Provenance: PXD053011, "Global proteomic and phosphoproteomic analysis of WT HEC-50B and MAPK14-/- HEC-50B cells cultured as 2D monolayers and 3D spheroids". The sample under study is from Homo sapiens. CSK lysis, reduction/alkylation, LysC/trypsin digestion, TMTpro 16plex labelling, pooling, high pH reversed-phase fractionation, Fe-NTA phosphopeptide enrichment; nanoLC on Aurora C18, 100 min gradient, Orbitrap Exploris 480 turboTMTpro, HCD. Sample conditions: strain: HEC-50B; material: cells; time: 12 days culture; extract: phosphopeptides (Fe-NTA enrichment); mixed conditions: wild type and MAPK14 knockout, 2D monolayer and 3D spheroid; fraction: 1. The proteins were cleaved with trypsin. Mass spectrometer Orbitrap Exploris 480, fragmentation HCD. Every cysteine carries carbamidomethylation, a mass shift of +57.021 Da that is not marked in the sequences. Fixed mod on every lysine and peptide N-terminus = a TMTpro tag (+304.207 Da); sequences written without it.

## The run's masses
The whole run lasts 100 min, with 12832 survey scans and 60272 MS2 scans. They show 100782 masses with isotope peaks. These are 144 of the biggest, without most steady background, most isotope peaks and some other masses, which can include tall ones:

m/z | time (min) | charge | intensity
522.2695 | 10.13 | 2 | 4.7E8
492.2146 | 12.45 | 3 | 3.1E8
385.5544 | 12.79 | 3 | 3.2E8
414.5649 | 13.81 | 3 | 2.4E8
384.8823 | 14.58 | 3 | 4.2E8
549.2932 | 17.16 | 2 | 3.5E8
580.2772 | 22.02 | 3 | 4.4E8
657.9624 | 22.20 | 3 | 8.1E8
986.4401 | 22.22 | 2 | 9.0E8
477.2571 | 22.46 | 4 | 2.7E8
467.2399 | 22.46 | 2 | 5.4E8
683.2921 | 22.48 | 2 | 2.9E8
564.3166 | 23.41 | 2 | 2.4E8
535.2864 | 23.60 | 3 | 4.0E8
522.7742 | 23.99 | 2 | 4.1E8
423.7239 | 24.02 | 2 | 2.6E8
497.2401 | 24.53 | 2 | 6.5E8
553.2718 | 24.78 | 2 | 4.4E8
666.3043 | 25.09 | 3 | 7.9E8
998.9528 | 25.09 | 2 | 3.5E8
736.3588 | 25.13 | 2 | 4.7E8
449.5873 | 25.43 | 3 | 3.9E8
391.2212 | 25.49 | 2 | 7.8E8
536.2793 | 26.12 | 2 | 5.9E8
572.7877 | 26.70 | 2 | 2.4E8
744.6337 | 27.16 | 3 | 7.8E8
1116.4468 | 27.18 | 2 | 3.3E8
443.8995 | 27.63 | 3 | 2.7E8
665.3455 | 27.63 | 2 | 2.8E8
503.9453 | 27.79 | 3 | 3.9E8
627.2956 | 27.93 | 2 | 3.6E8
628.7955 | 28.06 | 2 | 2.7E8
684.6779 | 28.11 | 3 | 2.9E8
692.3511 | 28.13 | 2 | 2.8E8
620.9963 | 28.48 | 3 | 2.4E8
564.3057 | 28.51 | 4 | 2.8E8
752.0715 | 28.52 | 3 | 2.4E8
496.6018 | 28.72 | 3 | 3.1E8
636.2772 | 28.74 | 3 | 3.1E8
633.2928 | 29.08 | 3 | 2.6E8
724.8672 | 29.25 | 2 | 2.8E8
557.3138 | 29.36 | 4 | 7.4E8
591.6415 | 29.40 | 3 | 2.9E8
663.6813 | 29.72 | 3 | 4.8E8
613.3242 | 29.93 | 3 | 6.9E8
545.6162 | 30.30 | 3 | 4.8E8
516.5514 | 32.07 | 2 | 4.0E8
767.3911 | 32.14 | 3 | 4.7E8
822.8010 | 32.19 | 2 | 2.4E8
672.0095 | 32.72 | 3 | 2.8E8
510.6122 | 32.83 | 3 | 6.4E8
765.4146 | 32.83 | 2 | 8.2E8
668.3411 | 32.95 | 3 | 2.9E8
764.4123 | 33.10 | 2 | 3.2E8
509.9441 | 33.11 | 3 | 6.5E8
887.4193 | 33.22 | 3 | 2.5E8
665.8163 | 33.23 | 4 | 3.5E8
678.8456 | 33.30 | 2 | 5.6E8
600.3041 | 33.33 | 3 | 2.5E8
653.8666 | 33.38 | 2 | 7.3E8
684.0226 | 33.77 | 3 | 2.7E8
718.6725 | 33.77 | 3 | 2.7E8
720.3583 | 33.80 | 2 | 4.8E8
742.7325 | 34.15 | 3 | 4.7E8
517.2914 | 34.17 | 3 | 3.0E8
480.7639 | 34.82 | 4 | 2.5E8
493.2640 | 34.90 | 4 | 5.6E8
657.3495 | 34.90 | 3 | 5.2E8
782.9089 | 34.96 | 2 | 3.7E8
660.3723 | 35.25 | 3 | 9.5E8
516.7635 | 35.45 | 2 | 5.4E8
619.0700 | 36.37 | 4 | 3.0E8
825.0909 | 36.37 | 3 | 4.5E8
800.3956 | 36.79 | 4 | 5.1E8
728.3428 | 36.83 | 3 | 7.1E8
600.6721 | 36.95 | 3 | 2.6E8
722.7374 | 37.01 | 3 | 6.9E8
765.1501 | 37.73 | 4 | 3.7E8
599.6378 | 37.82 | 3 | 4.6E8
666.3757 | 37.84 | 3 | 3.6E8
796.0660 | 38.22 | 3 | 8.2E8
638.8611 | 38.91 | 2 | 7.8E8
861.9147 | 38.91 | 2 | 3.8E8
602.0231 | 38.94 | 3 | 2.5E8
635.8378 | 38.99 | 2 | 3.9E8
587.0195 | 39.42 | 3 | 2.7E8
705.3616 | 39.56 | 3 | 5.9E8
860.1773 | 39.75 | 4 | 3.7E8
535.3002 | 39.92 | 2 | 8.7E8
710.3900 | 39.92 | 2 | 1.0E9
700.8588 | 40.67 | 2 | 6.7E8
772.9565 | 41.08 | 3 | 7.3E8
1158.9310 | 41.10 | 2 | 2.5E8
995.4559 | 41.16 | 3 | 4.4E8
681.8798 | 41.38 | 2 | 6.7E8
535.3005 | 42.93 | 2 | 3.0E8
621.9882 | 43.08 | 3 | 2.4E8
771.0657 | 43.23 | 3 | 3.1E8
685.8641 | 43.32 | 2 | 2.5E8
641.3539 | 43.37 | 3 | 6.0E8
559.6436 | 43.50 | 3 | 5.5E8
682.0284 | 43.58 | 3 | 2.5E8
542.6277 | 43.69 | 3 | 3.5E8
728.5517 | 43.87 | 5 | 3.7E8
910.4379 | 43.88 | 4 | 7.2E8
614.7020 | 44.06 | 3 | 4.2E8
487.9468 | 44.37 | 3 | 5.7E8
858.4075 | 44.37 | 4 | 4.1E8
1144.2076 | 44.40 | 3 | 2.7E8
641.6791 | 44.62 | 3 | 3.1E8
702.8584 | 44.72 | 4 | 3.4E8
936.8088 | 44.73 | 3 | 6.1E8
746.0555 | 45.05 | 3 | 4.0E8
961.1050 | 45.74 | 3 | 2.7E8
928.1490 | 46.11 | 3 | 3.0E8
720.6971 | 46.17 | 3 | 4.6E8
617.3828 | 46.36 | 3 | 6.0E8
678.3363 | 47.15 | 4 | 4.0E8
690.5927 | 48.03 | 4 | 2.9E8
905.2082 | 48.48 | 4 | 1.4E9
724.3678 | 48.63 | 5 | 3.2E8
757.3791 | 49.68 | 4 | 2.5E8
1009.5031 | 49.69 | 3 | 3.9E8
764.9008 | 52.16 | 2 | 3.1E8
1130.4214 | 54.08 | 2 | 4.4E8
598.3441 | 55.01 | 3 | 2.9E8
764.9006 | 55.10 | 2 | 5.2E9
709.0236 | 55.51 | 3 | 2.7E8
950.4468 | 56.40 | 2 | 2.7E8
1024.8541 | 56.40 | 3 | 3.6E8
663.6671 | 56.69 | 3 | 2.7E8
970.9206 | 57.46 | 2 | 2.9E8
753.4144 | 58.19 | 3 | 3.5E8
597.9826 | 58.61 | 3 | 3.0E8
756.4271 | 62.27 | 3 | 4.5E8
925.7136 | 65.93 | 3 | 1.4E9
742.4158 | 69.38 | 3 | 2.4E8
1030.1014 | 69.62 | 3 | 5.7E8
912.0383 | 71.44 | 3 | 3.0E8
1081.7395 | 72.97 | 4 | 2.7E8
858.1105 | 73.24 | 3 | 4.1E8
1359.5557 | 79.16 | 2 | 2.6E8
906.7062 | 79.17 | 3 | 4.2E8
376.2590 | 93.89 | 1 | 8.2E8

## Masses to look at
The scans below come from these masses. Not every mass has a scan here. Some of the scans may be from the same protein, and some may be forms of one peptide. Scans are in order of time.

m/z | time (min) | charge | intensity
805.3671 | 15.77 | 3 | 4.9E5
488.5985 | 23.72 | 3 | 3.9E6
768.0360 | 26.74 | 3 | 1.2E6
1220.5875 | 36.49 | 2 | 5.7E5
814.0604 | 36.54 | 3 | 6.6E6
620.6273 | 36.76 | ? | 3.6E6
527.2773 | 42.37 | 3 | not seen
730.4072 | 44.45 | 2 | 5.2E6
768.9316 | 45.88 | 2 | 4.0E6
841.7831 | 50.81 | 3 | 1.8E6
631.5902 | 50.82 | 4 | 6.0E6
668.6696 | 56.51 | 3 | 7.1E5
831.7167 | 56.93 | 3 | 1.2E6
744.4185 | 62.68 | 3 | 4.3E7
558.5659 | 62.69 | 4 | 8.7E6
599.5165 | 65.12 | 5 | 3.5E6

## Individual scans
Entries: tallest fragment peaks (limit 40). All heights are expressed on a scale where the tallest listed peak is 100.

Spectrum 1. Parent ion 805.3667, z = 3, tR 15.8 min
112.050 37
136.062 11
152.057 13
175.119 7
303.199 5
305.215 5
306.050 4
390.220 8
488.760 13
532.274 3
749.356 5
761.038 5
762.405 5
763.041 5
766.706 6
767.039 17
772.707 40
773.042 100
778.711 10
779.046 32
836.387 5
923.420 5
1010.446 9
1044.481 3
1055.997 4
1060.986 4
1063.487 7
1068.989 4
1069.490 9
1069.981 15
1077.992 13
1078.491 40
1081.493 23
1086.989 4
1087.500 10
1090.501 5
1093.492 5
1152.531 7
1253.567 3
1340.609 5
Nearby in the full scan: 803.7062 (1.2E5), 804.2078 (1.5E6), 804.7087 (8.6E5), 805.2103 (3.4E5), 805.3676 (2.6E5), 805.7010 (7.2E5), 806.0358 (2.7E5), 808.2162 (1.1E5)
Top hit: GSSSRQS[+79.9663]STAASSSSSANSGAR
Match probability: 80%
Source protein: Protein shisa-2 homolog (SHISA2, Q6UWI4), if the peptide is right
Fragment matches:
- 175.119: y1
- 305.215: whole tag
- 390.220: b5^2
- 488.760: b7-98^2
- 532.274: b8-98^2
- 749.356: y8
- 762.405: b5-17
- 772.707: parent-98^3
- 773.042: parent-98^3 iso1
- 836.387: y9
- 923.420: y10
- 1010.446: y11
- 1063.487: y12-18
- 1081.493: y12
- 1152.531: y13
- 1253.567: y14
- 1340.609: y15

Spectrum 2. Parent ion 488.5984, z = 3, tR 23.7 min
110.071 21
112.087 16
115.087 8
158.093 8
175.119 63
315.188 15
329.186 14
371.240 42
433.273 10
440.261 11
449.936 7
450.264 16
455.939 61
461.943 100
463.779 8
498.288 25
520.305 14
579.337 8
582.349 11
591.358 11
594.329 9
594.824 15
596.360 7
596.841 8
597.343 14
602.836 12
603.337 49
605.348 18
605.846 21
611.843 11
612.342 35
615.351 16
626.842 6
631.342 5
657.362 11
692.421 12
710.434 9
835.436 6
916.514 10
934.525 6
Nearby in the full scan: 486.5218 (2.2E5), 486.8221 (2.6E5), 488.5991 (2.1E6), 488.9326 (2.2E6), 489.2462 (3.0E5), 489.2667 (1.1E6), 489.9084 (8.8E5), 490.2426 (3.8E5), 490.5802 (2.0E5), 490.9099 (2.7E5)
Top hit: QSHLRS[+79.9663]PVR
Match probability: 99%
Source protein: Mitotic deacetylase-associated SANT domain protein (MIDEAS, Q6PJG2)
Fragment matches:
- 110.071: Imm-H
- 112.087: Imm-R-17
- 158.093: y1-17
- 175.119: y1
- 329.186: b3^2
- 371.240: y3
- 433.273: b1
- 440.261: y4-98
- 455.939: parent-98^3
- 463.779: b5^2
- 498.288: b6-98^2
- 520.305: b2
- 596.360: y5-98
- 657.362: b3

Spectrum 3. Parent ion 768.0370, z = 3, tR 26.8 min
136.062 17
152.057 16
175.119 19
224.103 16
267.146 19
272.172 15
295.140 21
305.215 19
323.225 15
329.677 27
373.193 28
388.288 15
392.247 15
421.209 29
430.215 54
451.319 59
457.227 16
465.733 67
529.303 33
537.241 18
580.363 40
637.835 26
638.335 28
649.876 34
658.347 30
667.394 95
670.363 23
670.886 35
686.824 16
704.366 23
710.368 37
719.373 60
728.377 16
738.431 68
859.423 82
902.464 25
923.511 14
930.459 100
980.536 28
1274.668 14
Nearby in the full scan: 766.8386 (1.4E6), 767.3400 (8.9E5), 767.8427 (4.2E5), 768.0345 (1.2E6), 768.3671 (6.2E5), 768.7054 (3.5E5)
Top hit: SHESNAPGS[+79.9663]AGGQASEK
Match probability: 99%
Source protein: Mitotic deacetylase-associated SANT domain protein (MIDEAS, Q6PJG2)
Fragment matches:
- 305.215: whole tag
- 329.677: b3^2
- 373.193: b4^2
- 392.247: b1
- 421.209: b5-18^2
- 430.215: b5^2
- 451.319: y1
- 465.733: b6^2
- 529.303: b2
- 580.363: y2
- 637.835: y11-98^2
- 638.335: y11-98^2 iso1
- 658.347: b3
- 667.394: y3
- 686.824: y11^2
- 738.431: y4
- 859.423: b5
- 902.464: a6
- 923.511: y6
- 930.459: b6
- 980.536: y7
- 1274.668: y11-98

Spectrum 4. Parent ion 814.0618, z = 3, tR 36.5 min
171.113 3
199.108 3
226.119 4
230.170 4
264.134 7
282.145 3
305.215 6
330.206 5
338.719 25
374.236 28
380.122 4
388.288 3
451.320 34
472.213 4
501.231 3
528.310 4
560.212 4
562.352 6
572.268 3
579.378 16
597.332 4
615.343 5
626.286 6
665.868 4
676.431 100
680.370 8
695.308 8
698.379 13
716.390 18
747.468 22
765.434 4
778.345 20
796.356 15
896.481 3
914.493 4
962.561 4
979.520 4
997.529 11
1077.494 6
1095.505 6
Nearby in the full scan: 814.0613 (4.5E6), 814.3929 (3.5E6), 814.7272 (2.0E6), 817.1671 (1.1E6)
Top hit: S[+79.9663]PGSTPTT[+79.9663]PTSSQAPQK
Match probability: 85%
Also possible: S[+79.9663]PGSTPTTPTS[+79.9663]SQAPQK 5%
Source protein: Nuclear pore complex protein Nup214 (NUP214, P35658)
Fragment matches (top candidate):
- 171.113: int(TP-28)
- 199.108: int(TP)
- 226.119: int(PQ)
- 305.215: whole tag
- 330.206: y3-17^2
- 338.719: y3^2
- 374.236: y4^2
- 380.122: int(PTT[+79.9663])
- 451.320: y1
- 472.213: b1
- 501.231: int(PTSSQ)
- 528.310: b3-98
- 562.352: y2-17
- 572.268: int(PTSSQA)
- 579.378: y2
- 615.343: b4-98
- 626.286: b3
- 665.868: y10-98^2
- 676.431: y3
- 695.308: b4-18
- 716.390: b5-98
- 747.468: y4
- 796.356: b5-18
- 914.493: b7-98
- 962.561: y6
- 1095.505: b8-98

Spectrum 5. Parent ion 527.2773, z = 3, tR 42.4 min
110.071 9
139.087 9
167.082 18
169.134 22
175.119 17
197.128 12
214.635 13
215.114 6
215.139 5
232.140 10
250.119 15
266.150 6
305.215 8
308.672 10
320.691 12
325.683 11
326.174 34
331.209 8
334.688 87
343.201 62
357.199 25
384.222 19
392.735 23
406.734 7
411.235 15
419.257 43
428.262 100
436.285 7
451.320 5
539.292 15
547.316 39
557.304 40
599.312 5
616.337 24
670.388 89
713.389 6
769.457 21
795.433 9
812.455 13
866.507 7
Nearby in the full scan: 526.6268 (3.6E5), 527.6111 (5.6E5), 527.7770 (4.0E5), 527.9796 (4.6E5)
Top hit: NQS[+79.9663]PVLEPVGR
Match probability: 99%
Source protein: Ribosomal protein S6 kinase alpha-3 (RPS6KA3, P51812)
Fragment matches:
- 169.134: int(PV-28)
- 175.119: y1
- 197.128: int(PV)
- 214.635: y4^2
- 215.114: y2-17
- 232.140: y2
- 305.215: whole tag
- 331.209: y3
- 411.235: y4-17
- 419.257: b1
- 428.262: y4
- 539.292: y5-18
- 547.316: b2
- 557.304: y5
- 616.337: b3-98
- 670.388: y6
- 713.389: b4-98
- 769.457: y7
- 812.455: b5-98
- 866.507: y8

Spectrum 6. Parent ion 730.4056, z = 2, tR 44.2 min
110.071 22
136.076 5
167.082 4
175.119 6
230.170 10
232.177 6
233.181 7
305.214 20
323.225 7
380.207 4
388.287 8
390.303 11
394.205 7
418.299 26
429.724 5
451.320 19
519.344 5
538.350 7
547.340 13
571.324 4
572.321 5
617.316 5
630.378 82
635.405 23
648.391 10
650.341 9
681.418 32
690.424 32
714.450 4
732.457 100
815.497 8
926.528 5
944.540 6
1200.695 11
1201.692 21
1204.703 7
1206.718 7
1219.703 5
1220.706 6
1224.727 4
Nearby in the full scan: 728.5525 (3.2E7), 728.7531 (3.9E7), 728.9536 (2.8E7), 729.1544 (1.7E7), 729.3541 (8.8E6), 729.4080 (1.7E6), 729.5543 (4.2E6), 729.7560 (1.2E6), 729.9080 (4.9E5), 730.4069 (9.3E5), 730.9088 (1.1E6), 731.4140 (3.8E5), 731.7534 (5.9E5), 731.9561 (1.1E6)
Top hit: LET[+79.9663]PPSK
Match probability: 99%
Source protein: Nuclear pore complex protein Nup214 (NUP214, P35658)
Fragment matches:
- 305.214: whole tag
- 390.303: a1
- 418.299: b1
- 451.320: y1
- 519.344: a2
- 538.350: y2
- 547.340: b2
- 630.378: b3-98
- 635.405: y3
- 681.418: parent-98^2
- 714.450: y4-18
- 732.457: y4
- 815.497: y5-98
- 944.540: y6-98

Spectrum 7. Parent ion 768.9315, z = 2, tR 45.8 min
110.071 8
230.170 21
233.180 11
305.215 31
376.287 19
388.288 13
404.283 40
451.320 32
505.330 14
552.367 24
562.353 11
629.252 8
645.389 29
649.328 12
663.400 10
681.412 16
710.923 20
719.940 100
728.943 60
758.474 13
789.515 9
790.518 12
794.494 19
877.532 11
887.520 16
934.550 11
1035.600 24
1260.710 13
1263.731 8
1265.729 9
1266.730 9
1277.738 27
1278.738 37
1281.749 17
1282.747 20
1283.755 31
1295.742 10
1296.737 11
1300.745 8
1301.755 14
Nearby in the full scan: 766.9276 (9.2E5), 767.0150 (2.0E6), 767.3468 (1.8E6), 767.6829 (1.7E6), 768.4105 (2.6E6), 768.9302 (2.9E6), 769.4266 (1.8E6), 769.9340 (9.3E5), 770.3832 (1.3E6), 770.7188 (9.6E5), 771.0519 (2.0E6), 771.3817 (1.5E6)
Top hit: VTGT[+79.9663]LETK
Match probability: 99%
Source protein: Non-selective voltage-gated ion channel VDAC2 (VDAC2, P45880)
Fragment matches:
- 305.215: whole tag
- 376.287: a1
- 404.283: b1
- 451.320: y1
- 505.330: b2
- 552.367: y2
- 562.353: b3
- 645.389: b4-98
- 663.400: y3-18
- 681.412: y3
- 719.940: parent-98^2
- 758.474: b5-98
- 794.494: y4
- 877.532: y5-98
- 887.520: b6-98
- 934.550: y6-98
- 1035.600: y7-98

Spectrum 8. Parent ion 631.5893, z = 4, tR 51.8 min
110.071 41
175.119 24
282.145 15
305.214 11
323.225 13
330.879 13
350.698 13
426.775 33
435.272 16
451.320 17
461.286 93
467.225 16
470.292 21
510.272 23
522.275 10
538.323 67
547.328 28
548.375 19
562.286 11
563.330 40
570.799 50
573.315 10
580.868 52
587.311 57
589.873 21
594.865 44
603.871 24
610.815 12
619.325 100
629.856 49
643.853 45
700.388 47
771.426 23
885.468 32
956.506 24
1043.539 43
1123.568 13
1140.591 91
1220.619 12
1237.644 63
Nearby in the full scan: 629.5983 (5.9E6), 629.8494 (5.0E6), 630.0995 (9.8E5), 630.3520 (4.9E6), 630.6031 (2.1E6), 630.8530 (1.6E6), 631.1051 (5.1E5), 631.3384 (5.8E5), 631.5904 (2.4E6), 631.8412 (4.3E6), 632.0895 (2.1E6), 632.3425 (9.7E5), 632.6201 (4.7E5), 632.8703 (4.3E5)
Top hit: KDS[+79.9663]PGIPPSANAHQLFR
Match probability: 99%
Source protein: Ribosomal protein S6 kinase alpha-3 (RPS6KA3, P51812)
Fragment matches:
- 110.071: Imm-H
- 175.119: y1
- 282.145: int(PPS)
- 305.214: whole tag
- 350.698: y5^2
- 426.775: b2^2
- 435.272: y3
- 461.286: b3-98^2
- 467.225: int(PPSAN)
- 510.272: b3^2
- 522.275: y9^2
- 538.323: b5-98^2
- 562.286: y10-17^2
- 563.330: y4
- 570.799: y10^2
- 587.311: b5^2
- 594.865: b6-98^2
- 610.815: y11-17^2
- 619.325: y11^2
- 643.853: b6^2
- 700.388: y5
- 771.426: y6
- 885.468: y7
- 956.506: y8
- 1043.539: y9
- 1123.568: y10-17
- 1140.591: y10
- 1220.619: y11-17
- 1237.644: y11

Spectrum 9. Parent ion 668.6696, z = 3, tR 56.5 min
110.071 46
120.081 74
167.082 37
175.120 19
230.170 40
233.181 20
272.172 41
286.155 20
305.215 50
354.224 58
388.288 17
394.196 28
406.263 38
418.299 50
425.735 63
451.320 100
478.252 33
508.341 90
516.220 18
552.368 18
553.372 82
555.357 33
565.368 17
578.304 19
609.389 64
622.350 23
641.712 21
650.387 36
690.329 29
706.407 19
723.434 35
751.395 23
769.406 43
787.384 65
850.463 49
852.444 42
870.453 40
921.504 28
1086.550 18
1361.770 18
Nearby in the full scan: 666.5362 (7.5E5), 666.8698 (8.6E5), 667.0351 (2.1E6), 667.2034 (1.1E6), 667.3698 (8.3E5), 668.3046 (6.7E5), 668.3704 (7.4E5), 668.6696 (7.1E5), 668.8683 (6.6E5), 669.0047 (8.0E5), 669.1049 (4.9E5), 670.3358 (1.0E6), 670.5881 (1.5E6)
Top hit: TFDTTFS[+79.9663]PNTGK
Match probability: 99%
Source protein: Non-selective voltage-gated ion channel VDAC2 (VDAC2, P45880)
Fragment matches:
- 120.081: Imm-F
- 305.215: whole tag
- 406.263: b1
- 451.320: y1
- 508.341: y2
- 609.389: y3
- 706.407: y4-17
- 723.434: y4
- 751.395: b4-18
- 769.406: b4
- 852.444: b5-18
- 870.453: b5
- 1086.550: b7-98

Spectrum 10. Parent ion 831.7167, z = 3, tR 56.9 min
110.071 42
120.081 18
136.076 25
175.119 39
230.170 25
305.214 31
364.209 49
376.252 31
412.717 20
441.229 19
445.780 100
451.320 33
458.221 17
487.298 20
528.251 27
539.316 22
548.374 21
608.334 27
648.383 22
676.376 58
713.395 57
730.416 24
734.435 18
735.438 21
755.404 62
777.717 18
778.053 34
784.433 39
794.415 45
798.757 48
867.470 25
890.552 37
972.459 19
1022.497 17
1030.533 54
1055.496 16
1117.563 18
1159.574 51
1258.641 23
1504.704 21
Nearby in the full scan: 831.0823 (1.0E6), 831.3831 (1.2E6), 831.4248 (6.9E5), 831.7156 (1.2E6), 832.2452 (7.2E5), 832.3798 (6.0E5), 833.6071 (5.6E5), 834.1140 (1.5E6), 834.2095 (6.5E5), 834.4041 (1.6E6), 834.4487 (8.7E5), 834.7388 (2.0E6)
Top hit: AYS[+79.9663]FCGTVEYM[+15.9949]APEVVNR
Match probability: 90%
Source protein: Ribosomal protein S6 kinase alpha-3 (RPS6KA3, P51812) (or a close relative)
Fragment matches:
- 120.081: Imm-F
- 136.076: Imm-Y
- 175.119: y1
- 305.214: whole tag
- 376.252: b1
- 487.298: y4
- 539.316: b2
- 608.334: b3-98
- 713.395: y6
- 755.404: b4-98
- 784.433: y7
- 867.470: y8-64
- 972.459: b6-98
- 1030.533: y9-64
- 1159.574: y10-64
- 1258.641: y11-64

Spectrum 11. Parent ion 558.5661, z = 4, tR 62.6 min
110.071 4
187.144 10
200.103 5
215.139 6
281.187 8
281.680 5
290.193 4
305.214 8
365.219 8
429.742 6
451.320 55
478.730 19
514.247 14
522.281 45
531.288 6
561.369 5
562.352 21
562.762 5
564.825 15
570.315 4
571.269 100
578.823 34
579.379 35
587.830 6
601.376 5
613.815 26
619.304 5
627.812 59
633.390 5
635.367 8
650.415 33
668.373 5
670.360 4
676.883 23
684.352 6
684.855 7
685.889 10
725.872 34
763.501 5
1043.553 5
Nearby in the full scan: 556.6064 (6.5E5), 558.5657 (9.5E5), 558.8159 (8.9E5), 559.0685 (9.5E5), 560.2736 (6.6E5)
Top hit: RAS[+79.9663]QEANLLTLAQK
Match probability: 99%
Source protein: Mitotic deacetylase-associated SANT domain protein (MIDEAS, Q6PJG2)
Fragment matches:
- 187.144: int(LT-28)
- 200.103: int(AQ)
- 215.139: int(LT)
- 281.680: y2-17^2
- 290.193: y2^2
- 305.214: whole tag
- 365.219: b4-98^2
- 429.742: b5-98^2
- 451.320: y1
- 478.730: b5^2
- 514.247: b6^2
- 522.281: b7-98^2
- 561.369: y2-18
- 562.352: y2-17
- 562.762: b7-17^2
- 571.269: b7^2
- 578.823: b8-98^2
- 579.379: y2
- 601.376: b3-98
- 619.304: b8-17^2
- 627.812: b8^2
- 633.390: y3-17
- 635.367: b9-98^2
- 650.415: y3
- 684.352: b9^2
- 684.855: b9^2 iso1
- 685.889: b10-98^2
- 725.872: b10-18^2
- 763.501: y4
- 1043.553: b7-98

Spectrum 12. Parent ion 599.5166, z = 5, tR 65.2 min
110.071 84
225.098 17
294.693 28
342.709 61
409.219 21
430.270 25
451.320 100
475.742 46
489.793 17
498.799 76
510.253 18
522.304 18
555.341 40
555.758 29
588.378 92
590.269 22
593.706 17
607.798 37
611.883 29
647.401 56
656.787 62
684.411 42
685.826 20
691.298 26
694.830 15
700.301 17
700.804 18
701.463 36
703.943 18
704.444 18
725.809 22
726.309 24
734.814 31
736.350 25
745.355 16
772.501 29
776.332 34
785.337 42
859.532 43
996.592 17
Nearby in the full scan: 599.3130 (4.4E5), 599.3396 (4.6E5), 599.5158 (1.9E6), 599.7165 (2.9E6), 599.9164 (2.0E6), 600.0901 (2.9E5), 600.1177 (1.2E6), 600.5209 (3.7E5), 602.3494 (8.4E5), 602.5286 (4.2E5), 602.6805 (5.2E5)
Top hit: RGPS[+79.9663]PACSDSSTLALIHSALHK
Match probability: 99%
Source protein: Rootletin (CROCC, Q5TZA2)
Fragment matches:
- 110.071: Imm-H
- 225.098: int(HS)
- 294.693: y2^2
- 342.709: b4-98^2
- 409.219: int(IHSA)
- 430.270: y5^2
- 451.320: y1
- 475.742: b6^2
- 489.793: y6-18^2
- 498.799: y6^2
- 555.341: y7^2
- 555.758: b7^2
- 588.378: y2
- 590.269: b8-18^2
- 607.798: b9-98^2
- 611.883: y8^2
- 647.401: y9^2
- 656.787: b9^2
- 684.411: b4-98
- 691.298: b10-18^2
- 694.830: b11-98^2
- 700.301: b10^2
- 700.804: b10^2 iso1
- 701.463: y3
- 703.943: y10^2
- 704.444: y10^2 iso1
- 734.814: b11-18^2
- 745.355: b12-98^2
- 772.501: y4
- 785.337: b12-18^2
- 859.532: y5
- 996.592: y6

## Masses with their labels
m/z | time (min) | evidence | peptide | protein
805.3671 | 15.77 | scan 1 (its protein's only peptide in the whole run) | GSSSRQS[+79.9663]STAASSSSSANSGAR (uncertain) | SHISA2, if the peptide is right (rests on one peptide)
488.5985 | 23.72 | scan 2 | QSHLRS[+79.9663]PVR | MIDEAS
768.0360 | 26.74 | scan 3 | SHESNAPGS[+79.9663]AGGQASEK | MIDEAS
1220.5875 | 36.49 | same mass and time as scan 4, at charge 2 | S[+79.9663]PGSTPTT[+79.9663]PTSSQAPQK (site uncertain) | NUP214
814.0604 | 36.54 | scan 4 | S[+79.9663]PGSTPTT[+79.9663]PTSSQAPQK (site uncertain) | NUP214
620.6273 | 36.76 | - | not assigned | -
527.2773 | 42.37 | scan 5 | NQS[+79.9663]PVLEPVGR | RPS6KA3
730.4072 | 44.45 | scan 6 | LET[+79.9663]PPSK | NUP214
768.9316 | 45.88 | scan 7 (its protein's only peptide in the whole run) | VTGT[+79.9663]LETK | VDAC2 (rests on one peptide)
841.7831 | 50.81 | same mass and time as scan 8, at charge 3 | KDS[+79.9663]PGIPPSANAHQLFR | RPS6KA3
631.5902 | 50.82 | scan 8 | KDS[+79.9663]PGIPPSANAHQLFR | RPS6KA3
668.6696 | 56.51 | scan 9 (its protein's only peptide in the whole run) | TFDTTFS[+79.9663]PNTGK | VDAC2 (rests on one peptide)
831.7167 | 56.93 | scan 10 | AYS[+79.9663]FCGTVEYM[+15.9949]APEVVNR | RPS6KA3 (or a close relative)
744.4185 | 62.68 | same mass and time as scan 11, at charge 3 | RAS[+79.9663]QEANLLTLAQK | MIDEAS
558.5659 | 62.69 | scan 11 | RAS[+79.9663]QEANLLTLAQK | MIDEAS
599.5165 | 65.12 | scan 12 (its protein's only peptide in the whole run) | RGPS[+79.9663]PACSDSSTLALIHSALHK | CROCC (rests on one peptide)

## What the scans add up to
- Scans 2, 3 and 11: 3 peptides of Mitotic deacetylase-associated SANT domain protein (MIDEAS, Q6PJG2). These scans cover residues 459-472, 631-639 and 988-1004 of its 1045 residues.
- Scans 4 and 6: 2 peptides of Nuclear pore complex protein Nup214 (NUP214, P35658). These scans cover residues 430-446 and 1310-1316 of its 2090 residues.
- Scans 5, 8 and 10: 3 peptides of Ribosomal protein S6 kinase alpha-3 (RPS6KA3, P51812). These scans cover residues 225-242, 367-383 and 713-723 of its 740 residues. 1 of the peptides could also come from a close relative.
- Scans 7 and 9: 2 peptides of Non-selective voltage-gated ion channel VDAC2 (VDAC2, P45880). These scans cover residues 65-72 and 109-120 of its 294 residues.